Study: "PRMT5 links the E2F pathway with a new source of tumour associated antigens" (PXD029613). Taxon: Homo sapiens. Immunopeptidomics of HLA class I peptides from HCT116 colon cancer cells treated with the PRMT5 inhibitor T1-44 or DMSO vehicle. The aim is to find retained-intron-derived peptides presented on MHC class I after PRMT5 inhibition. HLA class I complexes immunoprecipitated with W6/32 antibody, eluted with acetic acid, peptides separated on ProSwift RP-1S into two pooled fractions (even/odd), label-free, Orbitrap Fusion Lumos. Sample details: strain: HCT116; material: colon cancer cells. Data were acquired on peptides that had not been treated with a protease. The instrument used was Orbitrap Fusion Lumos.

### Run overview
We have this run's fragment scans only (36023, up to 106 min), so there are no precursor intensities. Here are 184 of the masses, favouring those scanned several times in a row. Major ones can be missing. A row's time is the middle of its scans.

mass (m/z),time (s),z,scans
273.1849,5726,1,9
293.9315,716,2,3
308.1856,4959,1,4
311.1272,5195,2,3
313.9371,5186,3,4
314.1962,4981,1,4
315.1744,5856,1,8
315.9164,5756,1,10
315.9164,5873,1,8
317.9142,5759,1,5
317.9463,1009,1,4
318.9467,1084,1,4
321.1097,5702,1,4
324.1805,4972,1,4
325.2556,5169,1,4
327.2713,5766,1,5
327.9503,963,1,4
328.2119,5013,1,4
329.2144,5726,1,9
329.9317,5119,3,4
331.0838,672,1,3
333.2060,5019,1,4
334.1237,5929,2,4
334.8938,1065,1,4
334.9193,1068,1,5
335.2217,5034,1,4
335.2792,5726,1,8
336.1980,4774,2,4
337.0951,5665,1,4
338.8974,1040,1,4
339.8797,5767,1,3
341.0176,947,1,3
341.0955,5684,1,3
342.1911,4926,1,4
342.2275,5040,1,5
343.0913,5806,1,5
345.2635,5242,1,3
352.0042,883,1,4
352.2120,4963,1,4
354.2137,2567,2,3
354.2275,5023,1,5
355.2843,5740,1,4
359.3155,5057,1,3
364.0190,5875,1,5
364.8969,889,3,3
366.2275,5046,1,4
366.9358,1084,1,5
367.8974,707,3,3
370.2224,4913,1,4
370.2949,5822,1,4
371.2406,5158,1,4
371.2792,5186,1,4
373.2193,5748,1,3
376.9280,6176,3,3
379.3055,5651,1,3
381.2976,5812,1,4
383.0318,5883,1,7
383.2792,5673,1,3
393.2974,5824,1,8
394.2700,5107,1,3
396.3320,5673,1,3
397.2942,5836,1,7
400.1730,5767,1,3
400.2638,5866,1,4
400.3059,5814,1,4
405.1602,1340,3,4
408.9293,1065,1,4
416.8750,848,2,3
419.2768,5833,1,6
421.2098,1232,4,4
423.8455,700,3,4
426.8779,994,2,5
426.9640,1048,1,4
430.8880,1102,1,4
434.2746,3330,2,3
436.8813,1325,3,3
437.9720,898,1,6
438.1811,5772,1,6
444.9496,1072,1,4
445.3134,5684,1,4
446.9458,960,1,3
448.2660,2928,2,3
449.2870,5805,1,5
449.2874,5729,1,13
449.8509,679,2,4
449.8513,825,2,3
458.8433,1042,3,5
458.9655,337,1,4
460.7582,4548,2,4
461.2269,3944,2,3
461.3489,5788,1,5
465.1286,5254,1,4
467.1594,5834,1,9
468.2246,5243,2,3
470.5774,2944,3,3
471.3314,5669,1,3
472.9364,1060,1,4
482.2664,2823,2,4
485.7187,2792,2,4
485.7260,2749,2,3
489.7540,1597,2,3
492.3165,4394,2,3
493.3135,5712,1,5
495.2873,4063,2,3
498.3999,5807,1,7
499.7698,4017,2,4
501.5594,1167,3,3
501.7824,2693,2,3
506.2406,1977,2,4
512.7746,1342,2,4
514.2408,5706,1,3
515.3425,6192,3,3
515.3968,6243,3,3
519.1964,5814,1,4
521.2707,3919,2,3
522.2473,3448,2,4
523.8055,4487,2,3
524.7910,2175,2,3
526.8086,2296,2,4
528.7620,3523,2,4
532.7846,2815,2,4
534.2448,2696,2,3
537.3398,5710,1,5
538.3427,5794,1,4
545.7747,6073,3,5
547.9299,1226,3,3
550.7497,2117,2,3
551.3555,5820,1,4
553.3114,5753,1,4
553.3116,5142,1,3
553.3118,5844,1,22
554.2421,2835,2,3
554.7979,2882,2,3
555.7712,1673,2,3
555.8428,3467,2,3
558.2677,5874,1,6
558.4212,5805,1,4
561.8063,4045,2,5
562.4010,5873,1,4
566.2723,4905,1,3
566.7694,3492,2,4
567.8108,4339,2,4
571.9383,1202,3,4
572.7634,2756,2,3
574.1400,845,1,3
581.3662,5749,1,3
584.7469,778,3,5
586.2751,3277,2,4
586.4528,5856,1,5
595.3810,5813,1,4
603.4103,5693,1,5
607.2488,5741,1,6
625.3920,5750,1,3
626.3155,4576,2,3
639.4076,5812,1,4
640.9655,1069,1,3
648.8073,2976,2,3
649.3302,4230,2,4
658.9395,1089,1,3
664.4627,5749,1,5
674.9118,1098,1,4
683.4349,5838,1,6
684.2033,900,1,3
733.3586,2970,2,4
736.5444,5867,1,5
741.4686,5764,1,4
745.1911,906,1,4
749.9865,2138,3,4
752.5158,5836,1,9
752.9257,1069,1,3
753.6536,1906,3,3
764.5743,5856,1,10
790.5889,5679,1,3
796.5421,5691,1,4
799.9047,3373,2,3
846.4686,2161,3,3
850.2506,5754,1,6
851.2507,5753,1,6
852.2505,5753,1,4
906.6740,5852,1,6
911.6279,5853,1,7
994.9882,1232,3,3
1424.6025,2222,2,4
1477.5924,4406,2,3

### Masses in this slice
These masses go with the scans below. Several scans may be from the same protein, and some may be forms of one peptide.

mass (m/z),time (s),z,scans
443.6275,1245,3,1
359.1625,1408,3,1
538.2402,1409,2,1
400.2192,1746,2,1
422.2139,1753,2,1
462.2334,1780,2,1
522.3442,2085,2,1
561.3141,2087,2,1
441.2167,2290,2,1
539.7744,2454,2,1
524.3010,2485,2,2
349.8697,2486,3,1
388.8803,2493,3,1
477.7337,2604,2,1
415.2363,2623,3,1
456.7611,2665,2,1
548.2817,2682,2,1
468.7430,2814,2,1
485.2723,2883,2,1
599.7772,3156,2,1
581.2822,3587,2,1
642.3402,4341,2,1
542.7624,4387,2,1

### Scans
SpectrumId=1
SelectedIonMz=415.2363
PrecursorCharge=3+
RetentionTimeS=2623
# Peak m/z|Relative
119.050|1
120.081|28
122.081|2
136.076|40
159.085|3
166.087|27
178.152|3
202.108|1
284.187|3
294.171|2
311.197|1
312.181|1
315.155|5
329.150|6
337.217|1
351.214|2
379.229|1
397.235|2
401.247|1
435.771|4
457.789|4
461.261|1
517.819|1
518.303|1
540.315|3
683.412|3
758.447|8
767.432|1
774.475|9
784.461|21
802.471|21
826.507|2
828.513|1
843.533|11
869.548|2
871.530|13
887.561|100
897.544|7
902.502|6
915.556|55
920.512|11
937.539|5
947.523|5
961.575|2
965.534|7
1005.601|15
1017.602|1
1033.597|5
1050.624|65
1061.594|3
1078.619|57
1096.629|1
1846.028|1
Peptide: RRPKYTIYF [confident]
Source protein: Vacuolar protein sorting-associated protein 45 (VPS45, Q9NRW7)
Peak assignments: y1 at 166.087 | y2 at 329.150 | b5 2+ at 351.214 | b6 at 802.471 | b7 at 915.556 | b8 at 1078.619 | b5-H2O at 683.412 | b6-H2O at 784.461 | b7-H2O at 897.544 | b8-NH3 at 1061.594 | a6 at 774.475 | a7 at 887.561 | a8 at 1050.624 | imm. F at 120.081 | imm. Y at 136.076

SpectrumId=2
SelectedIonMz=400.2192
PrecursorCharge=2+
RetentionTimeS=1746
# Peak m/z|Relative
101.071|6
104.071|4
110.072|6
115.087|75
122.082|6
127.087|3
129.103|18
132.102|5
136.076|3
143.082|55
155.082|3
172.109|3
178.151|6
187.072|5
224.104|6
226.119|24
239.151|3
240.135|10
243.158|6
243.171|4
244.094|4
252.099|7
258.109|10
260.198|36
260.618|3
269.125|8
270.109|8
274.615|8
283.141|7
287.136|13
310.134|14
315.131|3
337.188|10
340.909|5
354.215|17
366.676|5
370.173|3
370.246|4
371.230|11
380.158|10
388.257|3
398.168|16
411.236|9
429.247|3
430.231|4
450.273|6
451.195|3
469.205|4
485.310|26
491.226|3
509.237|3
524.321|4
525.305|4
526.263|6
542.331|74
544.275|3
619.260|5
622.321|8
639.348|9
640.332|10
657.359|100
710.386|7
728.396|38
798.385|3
Peptide: AADGPQKL [confident]
Source protein: Ribosomal RNA small subunit methyltransferase NEP1 (EMG1, Q92979)
Peak assignments: y1 at 132.102 | y2 at 260.198 | y3 at 388.257 | y4 at 485.310 | y4 2+ at 243.158 | y5 at 542.331 | y6 at 657.359 | y7 at 728.396 | b2 at 143.082 | b3 at 258.109 | b4 at 315.131 | y2-NH3 at 243.171 | y3-H2O at 370.246 | y3-NH3 at 371.230 | y5-NH3 at 525.305 | y6-H2O at 639.348 | y6-NH3 at 640.332 | y7-H2O at 710.386 | a2 at 115.087 | a4 at 287.136 | GP-CO internal at 127.087 | GP internal at 155.082 | AD internal at 187.072 | PQ internal at 226.119 | ADG internal at 244.094 | DGP internal at 270.109 | GPQ internal at 283.141 | PQK internal at 354.215 | DGPQ internal at 398.168 | GPQK internal at 411.236 | imm. Q at 101.071

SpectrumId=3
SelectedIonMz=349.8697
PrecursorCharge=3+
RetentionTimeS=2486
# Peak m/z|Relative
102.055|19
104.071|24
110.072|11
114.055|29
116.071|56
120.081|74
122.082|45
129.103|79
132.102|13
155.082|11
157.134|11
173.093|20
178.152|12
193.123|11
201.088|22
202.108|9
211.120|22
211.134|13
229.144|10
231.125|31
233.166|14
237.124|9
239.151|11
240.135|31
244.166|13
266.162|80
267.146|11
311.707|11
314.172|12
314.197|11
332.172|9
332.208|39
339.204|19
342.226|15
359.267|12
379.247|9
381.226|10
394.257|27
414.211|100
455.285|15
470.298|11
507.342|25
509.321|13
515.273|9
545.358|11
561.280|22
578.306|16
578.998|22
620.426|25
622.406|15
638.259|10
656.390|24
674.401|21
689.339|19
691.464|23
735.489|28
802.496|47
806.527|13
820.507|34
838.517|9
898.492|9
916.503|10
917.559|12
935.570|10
Peptide: ARADFQKVL [confident]
Source protein: Peptidyl-prolyl cis-trans isomerase FKBP4 (FKBP4, Q02790)
Peak assignments: y1 at 132.102 | y3 at 359.267 | y4 2+ at 244.166 | b4 at 414.211 | b5 at 561.280 | b6 at 689.339 | b8 at 916.503 | y4-NH3 at 470.298 | b2-NH3 at 211.120 | b8-H2O at 898.492 | imm. F at 120.081

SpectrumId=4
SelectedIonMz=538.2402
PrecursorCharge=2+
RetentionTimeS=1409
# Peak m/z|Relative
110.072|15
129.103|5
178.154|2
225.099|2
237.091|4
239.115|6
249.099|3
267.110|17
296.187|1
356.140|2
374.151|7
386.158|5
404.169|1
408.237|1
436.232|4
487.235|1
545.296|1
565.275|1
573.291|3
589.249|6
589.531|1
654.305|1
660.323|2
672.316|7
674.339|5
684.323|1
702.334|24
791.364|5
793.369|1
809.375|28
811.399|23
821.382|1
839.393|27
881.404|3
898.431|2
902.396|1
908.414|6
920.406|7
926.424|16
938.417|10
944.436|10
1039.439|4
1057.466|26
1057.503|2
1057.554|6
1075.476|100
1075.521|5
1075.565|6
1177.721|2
Peptide: HEHGQLHSM [confident]
Source protein: Pre-mRNA-processing factor 40 homolog A (PRPF40A, O75400)
Peak assignments: y2 at 237.091 | y3 at 374.151 | y4 at 487.235 | y6 at 672.316 | y7 at 809.375 | y8 at 938.417 | b2 at 267.110 | b3 at 404.169 | b5 at 589.249 | b6 at 702.334 | b7 at 839.393 | b8 at 926.424 | y3-H2O at 356.140 | y6-H2O at 654.305 | y7-H2O at 791.364 | y8-H2O at 920.406 | b2-H2O at 249.099 | b3-H2O at 386.158 | b6-H2O at 684.323 | b7-H2O at 821.382 | b8-H2O at 908.414 | a2 at 239.115 | a6 at 674.339 | a7 at 811.399 | a8 at 898.431 | precursor at 1075.476 | HS internal at 225.099 | HGQL internal at 436.232 | imm. H at 110.072

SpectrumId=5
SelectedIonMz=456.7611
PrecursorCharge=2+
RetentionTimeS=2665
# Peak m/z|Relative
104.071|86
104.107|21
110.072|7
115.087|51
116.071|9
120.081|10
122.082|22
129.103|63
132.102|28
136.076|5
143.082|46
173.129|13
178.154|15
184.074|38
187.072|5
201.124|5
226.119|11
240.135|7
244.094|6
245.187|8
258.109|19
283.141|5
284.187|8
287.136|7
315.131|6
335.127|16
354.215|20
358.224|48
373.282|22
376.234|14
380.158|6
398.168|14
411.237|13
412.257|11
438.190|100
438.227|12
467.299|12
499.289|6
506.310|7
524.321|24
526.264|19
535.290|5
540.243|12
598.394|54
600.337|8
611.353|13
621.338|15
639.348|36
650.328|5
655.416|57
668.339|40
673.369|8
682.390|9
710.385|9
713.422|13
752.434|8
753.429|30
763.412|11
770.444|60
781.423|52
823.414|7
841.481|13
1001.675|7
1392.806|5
Compared with scan 2, this peptide measures about 113.08 Da heavier. Recurring here: scan 2's b2, b3, b4 and y1. Moved by the same mass: scan 2's y2 to 373.282 (y3 here), y4 to 598.394 (y5 here), y5 to 655.416 (y6 here), y6 to 770.444 (y7 here), y7 to 841.481 (y8 here).
Peptide: AADGPQKLL [confident]
Source protein: Ribosomal RNA small subunit methyltransferase NEP1 (EMG1, Q92979)
Peak assignments: y1 at 132.102 | y2 at 245.187 | y3 at 373.282 | y5 at 598.394 | y6 at 655.416 | y7 at 770.444 | y8 at 841.481 | b2 at 143.082 | b3 at 258.109 | b4 at 315.131 | b6 at 540.243 | b7 at 668.339 | b8 at 781.423 | y7-H2O at 752.434 | b7-H2O at 650.328 | b8-H2O at 763.412 | a2 at 115.087 | a4 at 287.136 | a8 at 753.429 | ADG internal at 244.094 | GPQ internal at 283.141 | PQK internal at 354.215 | DGPQ internal at 398.168 | GPQK internal at 411.237 | PQKL internal at 467.299

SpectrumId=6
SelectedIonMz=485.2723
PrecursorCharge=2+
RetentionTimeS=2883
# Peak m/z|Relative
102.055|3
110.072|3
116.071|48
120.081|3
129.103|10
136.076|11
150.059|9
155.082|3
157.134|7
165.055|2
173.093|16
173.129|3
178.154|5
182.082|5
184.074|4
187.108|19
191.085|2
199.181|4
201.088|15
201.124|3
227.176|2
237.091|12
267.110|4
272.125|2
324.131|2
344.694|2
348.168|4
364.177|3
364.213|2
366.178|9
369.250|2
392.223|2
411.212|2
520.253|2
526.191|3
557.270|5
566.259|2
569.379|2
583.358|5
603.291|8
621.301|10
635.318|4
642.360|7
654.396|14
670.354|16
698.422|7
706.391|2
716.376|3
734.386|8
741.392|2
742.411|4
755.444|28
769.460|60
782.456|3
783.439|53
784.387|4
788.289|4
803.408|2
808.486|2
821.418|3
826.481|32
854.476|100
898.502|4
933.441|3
Peptide: AEAERLLAP [confident]
Source protein: Tetratricopeptide repeat protein 39B (TTC39B, Q5VTQ0)
Peak assignments: y1 at 116.071 | y2 at 187.108 | y5 at 569.379 | y6 at 698.422 | y7 at 769.460 | y8 at 898.502 | b2 at 201.088 | b3 at 272.125 | b5 at 557.270 | b6 at 670.354 | b7 at 783.439 | b7 2+ at 392.223 | b8 at 854.476 | a2 at 173.093 | a6 at 642.360 | a7 at 755.444 | a8 at 826.481 | LL-CO internal at 199.181 | LL internal at 227.176 | imm. E at 102.055

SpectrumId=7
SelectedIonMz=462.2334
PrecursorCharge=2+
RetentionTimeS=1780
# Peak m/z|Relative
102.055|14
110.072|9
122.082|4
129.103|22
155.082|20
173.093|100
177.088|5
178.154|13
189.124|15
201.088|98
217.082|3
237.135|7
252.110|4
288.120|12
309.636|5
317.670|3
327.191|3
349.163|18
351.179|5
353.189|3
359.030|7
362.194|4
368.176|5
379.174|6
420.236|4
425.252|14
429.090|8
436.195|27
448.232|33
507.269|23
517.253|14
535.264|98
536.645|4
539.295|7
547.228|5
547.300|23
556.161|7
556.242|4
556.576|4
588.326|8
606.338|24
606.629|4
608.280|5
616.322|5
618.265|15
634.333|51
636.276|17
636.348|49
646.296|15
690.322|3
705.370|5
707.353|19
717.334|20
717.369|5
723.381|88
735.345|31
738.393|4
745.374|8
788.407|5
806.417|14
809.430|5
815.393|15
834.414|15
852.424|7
Peptide: AESPNHVVA [confident]
Source protein: Prolyl 4-hydroxylase subunit alpha-3 (P4HA3, Q7Z4N8)
Peak assignments: y2 at 189.124 | y4 at 425.252 | y5 at 539.295 | y6 at 636.348 | y7 at 723.381 | y7 2+ at 362.194 | y8 at 852.424 | b2 at 201.088 | b3 at 288.120 | b6 at 636.276 | b7 at 735.345 | b7 2+ at 368.176 | b8 at 834.414 | y7-H2O at 705.370 | y7-H2O 2+ at 353.189 | b6-H2O at 618.265 | b6-H2O 2+ at 309.636 | b7-H2O at 717.334 | a2 at 173.093 | a6 at 608.280 | a7 at 707.353 | a8 at 806.417 | ES internal at 217.082 | HV internal at 237.135 | NH internal at 252.110 | PNH internal at 349.163 | NHV internal at 351.179 | SPNH internal at 436.195 | PNHV internal at 448.232 | PNHVV internal at 547.300 | imm. E at 102.055 | imm. H at 110.072

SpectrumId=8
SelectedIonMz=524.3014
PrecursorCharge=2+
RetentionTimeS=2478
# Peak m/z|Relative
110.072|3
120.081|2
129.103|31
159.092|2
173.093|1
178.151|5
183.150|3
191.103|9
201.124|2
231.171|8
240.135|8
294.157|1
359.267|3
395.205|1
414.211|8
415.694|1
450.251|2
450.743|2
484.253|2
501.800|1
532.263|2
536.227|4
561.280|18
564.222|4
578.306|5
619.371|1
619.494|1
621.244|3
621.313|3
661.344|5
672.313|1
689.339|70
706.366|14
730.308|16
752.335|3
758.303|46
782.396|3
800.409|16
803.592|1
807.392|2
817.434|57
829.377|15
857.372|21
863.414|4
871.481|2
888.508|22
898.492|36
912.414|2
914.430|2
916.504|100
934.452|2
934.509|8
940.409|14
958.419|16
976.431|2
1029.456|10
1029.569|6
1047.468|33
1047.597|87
The same neutral mass as scan 3, at another charge and at about the same time. Shared peaks include that scan's b4, b5, b6, b8 and y3.
Peptide: ARADFQKVL [confident]
Source protein: Peptidyl-prolyl cis-trans isomerase FKBP4 (FKBP4, Q02790)
Peak assignments: y2 at 231.171 | y3 at 359.267 | b4 at 414.211 | b5 at 561.280 | b6 at 689.339 | b7 at 817.434 | b8 at 916.504 | b6-NH3 at 672.313 | b7-NH3 at 800.409 | b8-H2O at 898.492 | a6 at 661.344 | a8 at 888.508 | precursor at 1047.597 | imm. F at 120.081

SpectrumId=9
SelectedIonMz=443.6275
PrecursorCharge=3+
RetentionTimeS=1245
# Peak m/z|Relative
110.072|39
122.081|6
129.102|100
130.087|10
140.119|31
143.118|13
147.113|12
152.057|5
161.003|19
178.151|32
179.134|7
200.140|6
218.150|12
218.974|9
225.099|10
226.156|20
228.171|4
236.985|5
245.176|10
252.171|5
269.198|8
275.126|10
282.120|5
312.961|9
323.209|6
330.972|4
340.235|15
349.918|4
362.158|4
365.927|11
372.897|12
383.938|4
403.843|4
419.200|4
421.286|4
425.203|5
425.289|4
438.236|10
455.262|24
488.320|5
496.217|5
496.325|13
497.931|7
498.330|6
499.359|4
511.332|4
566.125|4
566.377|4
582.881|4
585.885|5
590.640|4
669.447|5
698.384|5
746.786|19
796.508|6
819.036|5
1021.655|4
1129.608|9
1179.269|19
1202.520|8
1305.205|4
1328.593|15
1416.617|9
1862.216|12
Peptide: unassigned

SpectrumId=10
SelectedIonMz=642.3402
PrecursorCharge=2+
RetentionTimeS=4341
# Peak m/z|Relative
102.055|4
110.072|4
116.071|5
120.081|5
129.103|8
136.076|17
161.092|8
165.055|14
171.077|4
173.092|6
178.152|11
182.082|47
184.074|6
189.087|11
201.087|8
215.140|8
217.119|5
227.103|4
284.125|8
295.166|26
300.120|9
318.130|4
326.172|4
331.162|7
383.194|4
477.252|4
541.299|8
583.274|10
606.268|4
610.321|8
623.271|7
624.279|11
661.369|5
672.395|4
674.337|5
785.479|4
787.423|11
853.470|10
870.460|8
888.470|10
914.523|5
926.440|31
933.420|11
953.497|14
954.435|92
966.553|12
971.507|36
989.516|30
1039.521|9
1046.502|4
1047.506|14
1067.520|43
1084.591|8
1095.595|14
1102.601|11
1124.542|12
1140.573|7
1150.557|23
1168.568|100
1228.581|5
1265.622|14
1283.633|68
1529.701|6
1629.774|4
Peptide: TSELDKLTTLY [confident]
Source protein: Serine/threonine-protein kinase MRCK alpha (CDC42BPA, Q5VT25)
Peak assignments: y1 at 182.082 | y2 at 295.166 | y7 at 853.470 | y8 at 966.553 | y9 at 1095.595 | b2 at 189.087 | b3 at 318.130 | b6 at 674.337 | b7 at 787.423 | b8 at 888.470 | b9 at 989.516 | b10 at 1102.601 | b2-H2O at 171.077 | b3-H2O at 300.120 | b8-H2O at 870.460 | b9-H2O at 971.507 | b10-H2O at 1084.591 | a2 at 161.092 | imm. E at 102.055 | imm. Y at 136.076

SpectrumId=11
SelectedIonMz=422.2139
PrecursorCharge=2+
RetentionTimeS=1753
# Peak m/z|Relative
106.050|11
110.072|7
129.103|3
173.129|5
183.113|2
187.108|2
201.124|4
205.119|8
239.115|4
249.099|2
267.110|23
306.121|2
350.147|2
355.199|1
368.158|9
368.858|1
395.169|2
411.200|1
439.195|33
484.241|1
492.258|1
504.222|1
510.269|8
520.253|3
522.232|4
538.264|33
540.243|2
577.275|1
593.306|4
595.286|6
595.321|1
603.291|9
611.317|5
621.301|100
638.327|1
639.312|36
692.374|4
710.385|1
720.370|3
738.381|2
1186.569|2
Peptide: HETAVTVS [confident]
Source protein: A-kinase anchor protein 12 (AKAP12, Q02952)
Peak assignments: y1 at 106.050 | y2 at 205.119 | b2 at 267.110 | b3 at 368.158 | b4 at 439.195 | b5 at 538.264 | b6 at 639.312 | b7 at 738.381 | y2-H2O at 187.108 | b2-H2O at 249.099 | b3-H2O at 350.147 | b5-H2O at 520.253 | b6-H2O at 621.301 | b7-H2O at 720.370 | a2 at 239.115 | a4 at 411.200 | a5 at 510.269 | a6 at 611.317 | a7 at 710.385 | VT-CO internal at 173.129 | VT-H2O internal at 183.113 | VT internal at 201.124 | imm. H at 110.072

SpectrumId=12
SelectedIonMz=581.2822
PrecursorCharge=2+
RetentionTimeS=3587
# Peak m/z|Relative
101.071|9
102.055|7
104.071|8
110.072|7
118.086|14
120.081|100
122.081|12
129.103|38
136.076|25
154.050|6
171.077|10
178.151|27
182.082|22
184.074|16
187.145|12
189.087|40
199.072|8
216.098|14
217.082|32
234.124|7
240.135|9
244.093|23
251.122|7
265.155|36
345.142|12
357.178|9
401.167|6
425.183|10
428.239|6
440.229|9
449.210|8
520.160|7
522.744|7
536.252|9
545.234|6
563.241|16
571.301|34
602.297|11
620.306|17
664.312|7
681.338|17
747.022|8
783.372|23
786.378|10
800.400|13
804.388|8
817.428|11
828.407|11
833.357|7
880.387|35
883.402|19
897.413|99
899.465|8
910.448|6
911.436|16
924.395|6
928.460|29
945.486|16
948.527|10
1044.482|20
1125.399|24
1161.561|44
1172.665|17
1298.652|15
Peptide: SEQKFYNFV [confident]
Source protein: TIR domain-containing adapter molecule 1 (TICAM1, Q8IUC6)
Peak assignments: y1 at 118.086 | y2 at 265.155 | y6 at 817.428 | y7 at 945.486 | b2 at 217.082 | b3 at 345.142 | b5 at 620.306 | b6 at 783.372 | b7 at 897.413 | b7 2+ at 449.210 | b8 at 1044.482 | b8 2+ at 522.744 | y6-NH3 at 800.400 | y7-NH3 at 928.460 | b2-H2O at 199.072 | b5-H2O at 602.297 | b7-NH3 at 880.387 | a2 at 189.087 | precursor at 1161.561 | FYN internal at 425.183 | imm. Q at 101.071 | imm. E at 102.055 | imm. F at 120.081 | imm. Y at 136.076

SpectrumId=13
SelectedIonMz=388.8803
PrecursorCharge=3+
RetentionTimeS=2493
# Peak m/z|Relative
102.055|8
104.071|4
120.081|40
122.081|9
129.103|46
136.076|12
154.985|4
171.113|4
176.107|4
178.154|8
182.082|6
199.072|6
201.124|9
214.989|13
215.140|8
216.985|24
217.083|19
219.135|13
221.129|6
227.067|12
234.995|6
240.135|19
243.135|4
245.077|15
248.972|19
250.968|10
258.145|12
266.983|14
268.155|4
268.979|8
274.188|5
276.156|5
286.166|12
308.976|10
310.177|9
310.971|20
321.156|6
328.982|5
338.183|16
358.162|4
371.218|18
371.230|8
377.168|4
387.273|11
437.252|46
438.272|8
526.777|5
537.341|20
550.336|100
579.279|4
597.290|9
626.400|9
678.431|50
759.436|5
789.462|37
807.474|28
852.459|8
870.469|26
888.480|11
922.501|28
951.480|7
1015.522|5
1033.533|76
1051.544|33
Peptide: IEDEKLVRY [confident]
Source protein: Branched-chain alpha-ketoacid dehydrogenase kinase (BCKDK, O14874)
Peak assignments: y1 at 182.082 | y2 at 338.183 | y3 at 437.252 | y4 at 550.336 | y5 at 678.431 | y6 at 807.474 | y7 at 922.501 | y8 at 1051.544 | b2 at 243.135 | b3 at 358.162 | y2-NH3 at 321.156 | y6-H2O at 789.462 | y8-H2O at 1033.533 | b5-H2O at 597.290 | a2 at 215.140 | ED-CO internal at 217.083 | ED-H2O internal at 227.067 | EK-H2O internal at 240.135 | ED internal at 245.077 | EK internal at 258.145 | EKL internal at 371.230 | imm. E at 102.055 | imm. Y at 136.076

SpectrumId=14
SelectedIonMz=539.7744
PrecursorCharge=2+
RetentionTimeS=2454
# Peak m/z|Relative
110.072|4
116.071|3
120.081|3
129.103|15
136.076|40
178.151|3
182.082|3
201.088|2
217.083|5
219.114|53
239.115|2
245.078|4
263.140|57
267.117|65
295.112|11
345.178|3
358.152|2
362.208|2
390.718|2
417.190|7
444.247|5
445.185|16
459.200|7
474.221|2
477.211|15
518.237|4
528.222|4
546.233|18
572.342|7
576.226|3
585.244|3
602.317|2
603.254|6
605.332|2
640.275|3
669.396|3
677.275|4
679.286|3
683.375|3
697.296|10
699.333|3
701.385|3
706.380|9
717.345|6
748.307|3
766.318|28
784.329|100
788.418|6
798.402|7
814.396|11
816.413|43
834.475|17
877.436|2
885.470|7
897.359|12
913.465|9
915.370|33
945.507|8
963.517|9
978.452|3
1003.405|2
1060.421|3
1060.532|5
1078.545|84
Peptide: DEKTKDVPF [confident]
Source protein: A-kinase anchor protein 12 (AKAP12, Q02952)
Peak assignments: y2 at 263.140 | y3 at 362.208 | y5 at 605.332 | y6 at 706.380 | y7 at 834.475 | y8 at 963.517 | b2 at 245.078 | b4 at 474.221 | b5 at 602.317 | b6 at 717.345 | b7 at 816.413 | b8 at 913.465 | y8-H2O at 945.507 | b6-H2O at 699.333 | b7-H2O at 798.402 | a2 at 217.083 | a3 at 345.178 | a7 at 788.418 | a8 at 885.470 | precursor at 1078.545 | TKDV internal at 444.247 | imm. F at 120.081
Looks chimeric with: YMSGYHTGY [z=2] - y1 at 182.082 | b2 at 295.112 | y4 at 477.211 | y5 at 640.275 | y6 at 697.296 | y7 at 784.329 | b8 at 897.359 | y8 at 915.370

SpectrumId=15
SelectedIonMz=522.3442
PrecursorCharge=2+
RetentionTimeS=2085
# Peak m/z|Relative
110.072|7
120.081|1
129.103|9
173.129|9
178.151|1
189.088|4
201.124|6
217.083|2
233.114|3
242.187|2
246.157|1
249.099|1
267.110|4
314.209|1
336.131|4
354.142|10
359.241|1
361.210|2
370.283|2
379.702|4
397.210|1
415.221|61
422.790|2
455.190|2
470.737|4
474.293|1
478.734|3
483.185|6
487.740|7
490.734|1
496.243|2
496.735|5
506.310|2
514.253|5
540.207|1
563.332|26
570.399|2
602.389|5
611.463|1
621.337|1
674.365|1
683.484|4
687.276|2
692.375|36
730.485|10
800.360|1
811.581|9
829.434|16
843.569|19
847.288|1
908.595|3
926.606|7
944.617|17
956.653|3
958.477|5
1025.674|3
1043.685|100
Peptide: SLIKKIKDV [confident]
Source protein: Src kinase-associated phosphoprotein 2 (SKAP2, O75563)
Peak assignments: y2 at 233.114 | y3 at 361.210 | y4 at 474.293 | y5 at 602.389 | y6 at 730.485 | y7 at 843.569 | y8 at 956.653 | b2 at 201.124 | b3 at 314.209 | b5 at 570.399 | b6 at 683.484 | b7 at 811.581 | b8 at 926.606 | b8-H2O at 908.595 | a2 at 173.129 | precursor at 1043.685
Looks chimeric with: SEHEGFLRA [z=2] - b2 at 217.083 | y2 at 246.157 | b3 at 354.142 | y3 at 359.241 | b4 at 483.185 | y4 at 506.310 | b5 at 540.207 | y5 at 563.332 | b6 at 687.276 | y6 at 692.375 | b7 at 800.360 | y7 at 829.434 | y8 at 958.477

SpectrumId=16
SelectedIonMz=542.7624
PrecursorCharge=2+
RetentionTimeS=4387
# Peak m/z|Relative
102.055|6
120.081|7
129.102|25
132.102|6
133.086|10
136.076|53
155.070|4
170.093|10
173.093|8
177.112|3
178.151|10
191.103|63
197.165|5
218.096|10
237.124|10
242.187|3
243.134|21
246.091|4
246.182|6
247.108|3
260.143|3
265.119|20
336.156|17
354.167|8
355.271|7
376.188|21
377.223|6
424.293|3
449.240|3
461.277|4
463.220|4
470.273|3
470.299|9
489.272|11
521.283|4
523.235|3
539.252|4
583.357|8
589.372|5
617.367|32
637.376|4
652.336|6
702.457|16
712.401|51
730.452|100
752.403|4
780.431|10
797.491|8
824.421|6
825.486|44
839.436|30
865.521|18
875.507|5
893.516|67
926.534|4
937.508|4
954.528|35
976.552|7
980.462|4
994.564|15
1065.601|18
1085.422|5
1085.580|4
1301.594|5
Peptide: NMSDFIMKV [fairly confident]
Source protein: UDP-glucose:glycoprotein glucosyltransferase 2 (UGGT2, Q9NYU1)
Peak assignments: y2 at 246.182 | y3 at 377.223 | y5 at 637.376 | y6 at 752.403 | y7 at 839.436 | b2 at 246.091 | a2 at 218.096 | imm. F at 120.081
Looks chimeric with: KIIDFIYTA [z=2] - y2 at 191.103 | b2 at 242.187 | y3 at 354.167 | b3 at 355.271 | b4 at 470.299 | b5 at 617.367 | b6 at 730.452 | b7 at 893.516 | b8 at 994.564

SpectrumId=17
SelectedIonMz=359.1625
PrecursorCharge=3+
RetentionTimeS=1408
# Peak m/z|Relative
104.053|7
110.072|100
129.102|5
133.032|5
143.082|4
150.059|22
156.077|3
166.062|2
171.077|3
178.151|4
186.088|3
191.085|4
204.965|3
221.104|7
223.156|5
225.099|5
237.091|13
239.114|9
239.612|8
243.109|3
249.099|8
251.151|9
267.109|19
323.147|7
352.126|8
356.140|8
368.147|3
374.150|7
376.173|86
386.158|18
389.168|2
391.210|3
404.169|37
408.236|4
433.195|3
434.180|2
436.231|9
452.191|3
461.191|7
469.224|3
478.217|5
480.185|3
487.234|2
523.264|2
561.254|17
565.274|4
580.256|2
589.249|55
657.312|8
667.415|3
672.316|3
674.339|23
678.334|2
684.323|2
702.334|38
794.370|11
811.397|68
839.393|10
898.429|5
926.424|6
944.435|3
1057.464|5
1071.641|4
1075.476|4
Same neutral mass as scan 4, in a different charge state and at about the same time. Shared peaks include that scan's b5, b6, b7, b8, y2, y3, y4 and y6.
Peptide: HEHGQLHSM [confident]
Source protein: Pre-mRNA-processing factor 40 homolog A (PRPF40A, O75400)
Peak assignments: y1 at 150.059 | y2 at 237.091 | y3 at 374.150 | y4 at 487.234 | y6 at 672.316 | b2 at 267.109 | b3 at 404.169 | b4 at 461.191 | b5 at 589.249 | b6 at 702.334 | b7 at 839.393 | b8 at 926.424 | y3-H2O at 356.140 | y4-H2O at 469.224 | b2-H2O at 249.099 | b3-H2O at 386.158 | b6-H2O at 684.323 | a2 at 239.114 | a3 at 376.173 | a4 at 433.195 | a5 at 561.254 | a6 at 674.339 | a7 at 811.397 | a8 at 898.429 | precursor at 1075.476 | GQ internal at 186.088 | LH-CO internal at 223.156 | HS internal at 225.099 | LH internal at 251.151 | HGQ internal at 323.147 | HGQL internal at 436.231 | EHGQ internal at 452.191 | imm. M at 104.053 | imm. H at 110.072

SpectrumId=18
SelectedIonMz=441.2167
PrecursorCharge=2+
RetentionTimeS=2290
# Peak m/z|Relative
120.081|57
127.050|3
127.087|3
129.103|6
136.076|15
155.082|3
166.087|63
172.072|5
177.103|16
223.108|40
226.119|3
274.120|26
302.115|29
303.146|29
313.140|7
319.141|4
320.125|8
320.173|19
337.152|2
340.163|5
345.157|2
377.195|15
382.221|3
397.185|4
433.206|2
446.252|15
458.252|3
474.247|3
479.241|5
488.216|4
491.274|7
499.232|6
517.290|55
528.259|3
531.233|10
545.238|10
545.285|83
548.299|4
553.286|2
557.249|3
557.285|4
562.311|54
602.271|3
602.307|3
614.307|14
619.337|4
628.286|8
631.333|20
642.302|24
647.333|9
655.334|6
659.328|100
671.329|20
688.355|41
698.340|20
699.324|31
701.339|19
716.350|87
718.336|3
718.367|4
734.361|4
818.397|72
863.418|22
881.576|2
Peptide: YRGPANGF [confident]
Source protein: Caprin-1 (CAPRIN1, Q14444)
Peak assignments: y1 at 166.087 | y2 at 223.108 | y3 at 337.152 | y7 at 718.367 | b2 at 320.173 | b3 at 377.195 | b4 at 474.247 | b5 at 545.285 | b6 at 659.328 | b7 at 716.350 | y3-H2O at 319.141 | y3-NH3 at 320.125 | y5-NH3 at 488.216 | y6-NH3 at 545.238 | y7-NH3 at 701.339 | b2-NH3 at 303.146 | b5-NH3 at 528.259 | b6-NH3 at 642.302 | b7-H2O at 698.340 | b7-NH3 at 699.324 | a4 at 446.252 | a5 at 517.290 | a6 at 631.333 | a7 at 688.355 | GP-CO internal at 127.087 | GP internal at 155.082 | NG internal at 172.072 | GPA internal at 226.119 | GPAN internal at 340.163 | RGPA internal at 382.221 | imm. F at 120.081 | imm. Y at 136.076

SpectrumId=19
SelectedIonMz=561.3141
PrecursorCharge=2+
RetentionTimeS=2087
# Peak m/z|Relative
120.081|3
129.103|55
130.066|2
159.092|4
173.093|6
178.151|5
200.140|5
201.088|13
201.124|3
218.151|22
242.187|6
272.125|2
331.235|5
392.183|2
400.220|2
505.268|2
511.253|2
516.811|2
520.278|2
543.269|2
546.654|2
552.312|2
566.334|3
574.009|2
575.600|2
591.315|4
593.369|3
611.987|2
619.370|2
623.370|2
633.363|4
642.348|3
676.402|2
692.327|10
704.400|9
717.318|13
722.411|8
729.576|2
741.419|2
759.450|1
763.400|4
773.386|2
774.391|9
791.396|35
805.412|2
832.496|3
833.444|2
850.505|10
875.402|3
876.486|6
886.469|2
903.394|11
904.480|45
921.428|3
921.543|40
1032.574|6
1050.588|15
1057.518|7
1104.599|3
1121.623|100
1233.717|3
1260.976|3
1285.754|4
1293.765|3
Peptide: AEAKEYVIKA [confident]
Source protein: Transcription elongation factor SPT6 (SUPT6H, Q7KZ85)
Peak assignments: y2 at 218.151 | y3 at 331.235 | y5 at 593.369 | y6 at 722.411 | y7 at 850.505 | y8 at 921.543 | y9 at 1050.588 | b2 at 201.088 | b3 at 272.125 | b4 at 400.220 | b6 at 692.327 | b7 at 791.396 | b8 at 904.480 | b9 at 1032.574 | y2-H2O at 200.140 | y2-NH3 at 201.124 | y6-H2O at 704.400 | y7-H2O at 832.496 | b5-H2O at 511.253 | b7-H2O at 773.386 | b8-H2O at 886.469 | a2 at 173.093 | a7 at 763.400 | a8 at 876.486 | precursor-H2O 2+ at 552.312 | precursor at 1121.623 | IK internal at 242.187 | EYV internal at 392.183 | EYVI internal at 505.268 | KEYV internal at 520.278

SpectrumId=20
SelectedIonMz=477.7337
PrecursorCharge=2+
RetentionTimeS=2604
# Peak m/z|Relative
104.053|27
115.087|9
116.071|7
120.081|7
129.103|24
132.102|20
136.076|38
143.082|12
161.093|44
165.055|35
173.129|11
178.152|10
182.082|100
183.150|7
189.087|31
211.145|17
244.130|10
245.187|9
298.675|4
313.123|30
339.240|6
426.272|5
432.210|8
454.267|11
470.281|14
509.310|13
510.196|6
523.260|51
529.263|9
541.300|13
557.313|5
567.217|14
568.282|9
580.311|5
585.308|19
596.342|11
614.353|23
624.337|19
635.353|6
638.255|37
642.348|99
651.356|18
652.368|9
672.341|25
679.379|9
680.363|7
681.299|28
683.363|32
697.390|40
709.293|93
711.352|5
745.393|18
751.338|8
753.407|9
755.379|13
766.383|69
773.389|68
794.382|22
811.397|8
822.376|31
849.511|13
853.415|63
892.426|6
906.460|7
Peptide: TSDKPLMY [confident]
Source protein: Ubinuclein-2 (UBN2, Q6ZU65)
Peak assignments: y1 at 182.082 | y2 at 313.123 | y4 at 523.260 | y5 at 651.356 | y6 at 766.383 | y7 at 853.415 | b2 at 189.087 | b4 at 432.210 | b5 at 529.263 | b6 at 642.348 | b7 at 773.389 | b6-H2O at 624.337 | b7-H2O at 755.379 | a2 at 161.093 | a6 at 614.353 | a7 at 745.393 | PL-CO internal at 183.150 | PL internal at 211.145 | DK internal at 244.130 | KPL internal at 339.240 | DKPL internal at 454.267 | KPLM internal at 470.281 | imm. M at 104.053 | imm. Y at 136.076

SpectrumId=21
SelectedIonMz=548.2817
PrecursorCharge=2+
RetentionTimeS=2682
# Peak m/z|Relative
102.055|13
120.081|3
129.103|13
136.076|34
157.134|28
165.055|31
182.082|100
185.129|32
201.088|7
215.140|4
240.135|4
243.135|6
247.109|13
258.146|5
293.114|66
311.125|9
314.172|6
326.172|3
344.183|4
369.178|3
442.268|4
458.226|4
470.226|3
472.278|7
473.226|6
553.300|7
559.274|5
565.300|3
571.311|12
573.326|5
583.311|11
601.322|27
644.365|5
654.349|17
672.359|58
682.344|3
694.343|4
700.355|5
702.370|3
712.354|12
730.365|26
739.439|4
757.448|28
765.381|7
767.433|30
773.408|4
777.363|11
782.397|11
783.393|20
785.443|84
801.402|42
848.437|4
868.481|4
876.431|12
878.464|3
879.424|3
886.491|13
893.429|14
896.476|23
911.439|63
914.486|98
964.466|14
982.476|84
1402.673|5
Peptide: IAEKETLEY [confident]
Source protein: Dynein axonemal heavy chain 14 (DNAH14, Q0VDD8)
Peak assignments: y1 at 182.082 | y2 at 311.125 | y6 at 782.397 | y7 at 911.439 | y8 at 982.476 | b2 at 185.129 | b3 at 314.172 | b4 at 442.268 | b5 at 571.311 | b6 at 672.359 | b7 at 785.443 | b8 at 914.486 | y2-H2O at 293.114 | y7-H2O at 893.429 | y8-H2O at 964.466 | b5-H2O at 553.300 | b6-H2O at 654.349 | b7-H2O at 767.433 | b8-H2O at 896.476 | a2 at 157.134 | a6 at 644.365 | a7 at 757.448 | a8 at 886.491 | AE internal at 201.088 | TL internal at 215.140 | EK-H2O internal at 240.135 | LE internal at 243.135 | EK internal at 258.146 | ETL-H2O internal at 326.172 | ETL internal at 344.183 | AEKE internal at 458.226 | KETL internal at 472.278 | ETLE internal at 473.226 | imm. E at 102.055 | imm. Y at 136.076

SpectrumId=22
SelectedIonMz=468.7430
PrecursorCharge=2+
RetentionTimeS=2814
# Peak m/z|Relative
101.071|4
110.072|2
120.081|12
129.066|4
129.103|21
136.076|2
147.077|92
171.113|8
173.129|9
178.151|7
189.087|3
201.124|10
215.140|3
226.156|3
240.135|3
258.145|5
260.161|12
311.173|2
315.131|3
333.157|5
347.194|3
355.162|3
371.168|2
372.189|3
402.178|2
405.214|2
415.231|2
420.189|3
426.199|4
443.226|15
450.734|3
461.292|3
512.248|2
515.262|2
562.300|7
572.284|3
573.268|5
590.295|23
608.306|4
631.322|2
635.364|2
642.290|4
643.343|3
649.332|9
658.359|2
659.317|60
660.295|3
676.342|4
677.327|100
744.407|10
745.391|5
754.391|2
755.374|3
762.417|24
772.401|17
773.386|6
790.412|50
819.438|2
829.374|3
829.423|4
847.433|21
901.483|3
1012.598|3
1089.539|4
Peptide: KENAFSLGA [confident]
Source protein: Transcription elongation factor SPT6 (SUPT6H, Q7KZ85)
Peak assignments: y2 at 147.077 | y3 at 260.161 | y4 at 347.194 | b2 at 258.145 | b3 at 372.189 | b4 at 443.226 | b5 at 590.295 | b6 at 677.327 | b7 at 790.412 | b8 at 847.433 | y2-H2O at 129.066 | b2-H2O at 240.135 | b3-NH3 at 355.162 | b4-NH3 at 426.199 | b5-H2O at 572.284 | b5-NH3 at 573.268 | b6-H2O at 659.317 | b6-NH3 at 660.295 | b7-H2O at 772.401 | b7-NH3 at 773.386 | b8-H2O at 829.423 | a4 at 415.231 | a5 at 562.300 | a6 at 649.332 | a7 at 762.417 | a8 at 819.438 | LG internal at 171.113 | SL-CO internal at 173.129 | SL internal at 201.124 | ENA internal at 315.131 | NAF internal at 333.157 | FSLG internal at 405.214 | NAFS internal at 420.189 | imm. F at 120.081

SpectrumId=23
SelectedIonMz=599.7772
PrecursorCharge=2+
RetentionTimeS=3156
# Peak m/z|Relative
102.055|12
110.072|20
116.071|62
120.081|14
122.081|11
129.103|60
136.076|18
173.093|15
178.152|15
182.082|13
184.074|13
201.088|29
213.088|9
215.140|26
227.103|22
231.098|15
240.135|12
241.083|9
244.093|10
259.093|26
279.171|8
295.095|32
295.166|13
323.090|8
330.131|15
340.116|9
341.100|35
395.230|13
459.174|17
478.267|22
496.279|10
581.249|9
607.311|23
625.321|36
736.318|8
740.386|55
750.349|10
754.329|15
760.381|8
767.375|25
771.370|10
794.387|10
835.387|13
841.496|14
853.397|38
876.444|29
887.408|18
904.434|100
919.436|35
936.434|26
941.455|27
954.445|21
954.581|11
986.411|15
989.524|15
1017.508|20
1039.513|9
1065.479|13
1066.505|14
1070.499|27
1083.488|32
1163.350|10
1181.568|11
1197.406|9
Peptide: AEEEPPTVTEP [confident]
Source protein: A-kinase anchor protein 12 (AKAP12, Q02952)
Peak assignments: y1 at 116.071 | y7 at 740.386 | b2 at 201.088 | b3 at 330.131 | b4 at 459.174 | b7 at 754.329 | b8 at 853.397 | b9 at 954.445 | b10 at 1083.488 | y2-H2O at 227.103 | y6-H2O at 625.321 | b7-H2O at 736.318 | b8-H2O at 835.387 | b9-H2O at 936.434 | b10-H2O at 1065.479 | a2 at 173.093 | PPTV internal at 395.230 | PPTVT internal at 496.279 | imm. E at 102.055

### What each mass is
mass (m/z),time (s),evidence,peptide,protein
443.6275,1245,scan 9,unlabelled,-
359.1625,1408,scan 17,HEHGQLHSM,PRPF40A
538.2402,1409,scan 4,HEHGQLHSM,PRPF40A
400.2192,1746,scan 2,AADGPQKL,EMG1
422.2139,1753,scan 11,HETAVTVS,AKAP12
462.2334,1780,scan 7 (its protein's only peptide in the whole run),AESPNHVVA,P4HA3 (rests on one peptide)
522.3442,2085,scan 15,SLIKKIKDV,SKAP2
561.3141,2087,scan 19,AEAKEYVIKA,SUPT6H
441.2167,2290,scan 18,YRGPANGF,CAPRIN1
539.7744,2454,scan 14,DEKTKDVPF,AKAP12
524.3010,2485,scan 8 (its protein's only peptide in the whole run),ARADFQKVL,FKBP4 (rests on one peptide)
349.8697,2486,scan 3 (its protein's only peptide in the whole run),ARADFQKVL,FKBP4 (rests on one peptide)
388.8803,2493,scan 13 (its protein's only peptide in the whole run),IEDEKLVRY,BCKDK (rests on one peptide)
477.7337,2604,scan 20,TSDKPLMY,UBN2
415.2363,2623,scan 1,RRPKYTIYF,VPS45
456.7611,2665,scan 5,AADGPQKLL,EMG1
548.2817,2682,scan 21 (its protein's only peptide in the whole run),IAEKETLEY,DNAH14 (rests on one peptide)
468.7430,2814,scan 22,KENAFSLGA,SUPT6H
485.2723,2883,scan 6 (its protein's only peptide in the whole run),AEAERLLAP,TTC39B (rests on one peptide)
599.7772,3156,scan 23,AEEEPPTVTEP,AKAP12
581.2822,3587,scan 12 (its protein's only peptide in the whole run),SEQKFYNFV,TICAM1 (rests on one peptide)
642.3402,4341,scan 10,TSELDKLTTLY,CDC42BPA
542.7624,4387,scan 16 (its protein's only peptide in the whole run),NMSDFIMKV,UGGT2 (rests on one peptide)

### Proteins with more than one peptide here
- Scans 2 and 5: 2 peptides of Ribosomal RNA small subunit methyltransferase NEP1 (EMG1, Q92979). These scans cover residues 148-156 of its 244 residues.
- Scans 11, 14 and 23: 3 peptides of A-kinase anchor protein 12 (AKAP12, Q02952). These scans cover residues 943-953, 1272-1280 and 1360-1367 of its 1782 residues.
- Scans 19 and 22: 2 peptides of Transcription elongation factor SPT6 (SUPT6H, Q7KZ85). These scans cover residues 735-744 and 1388-1396 of its 1726 residues.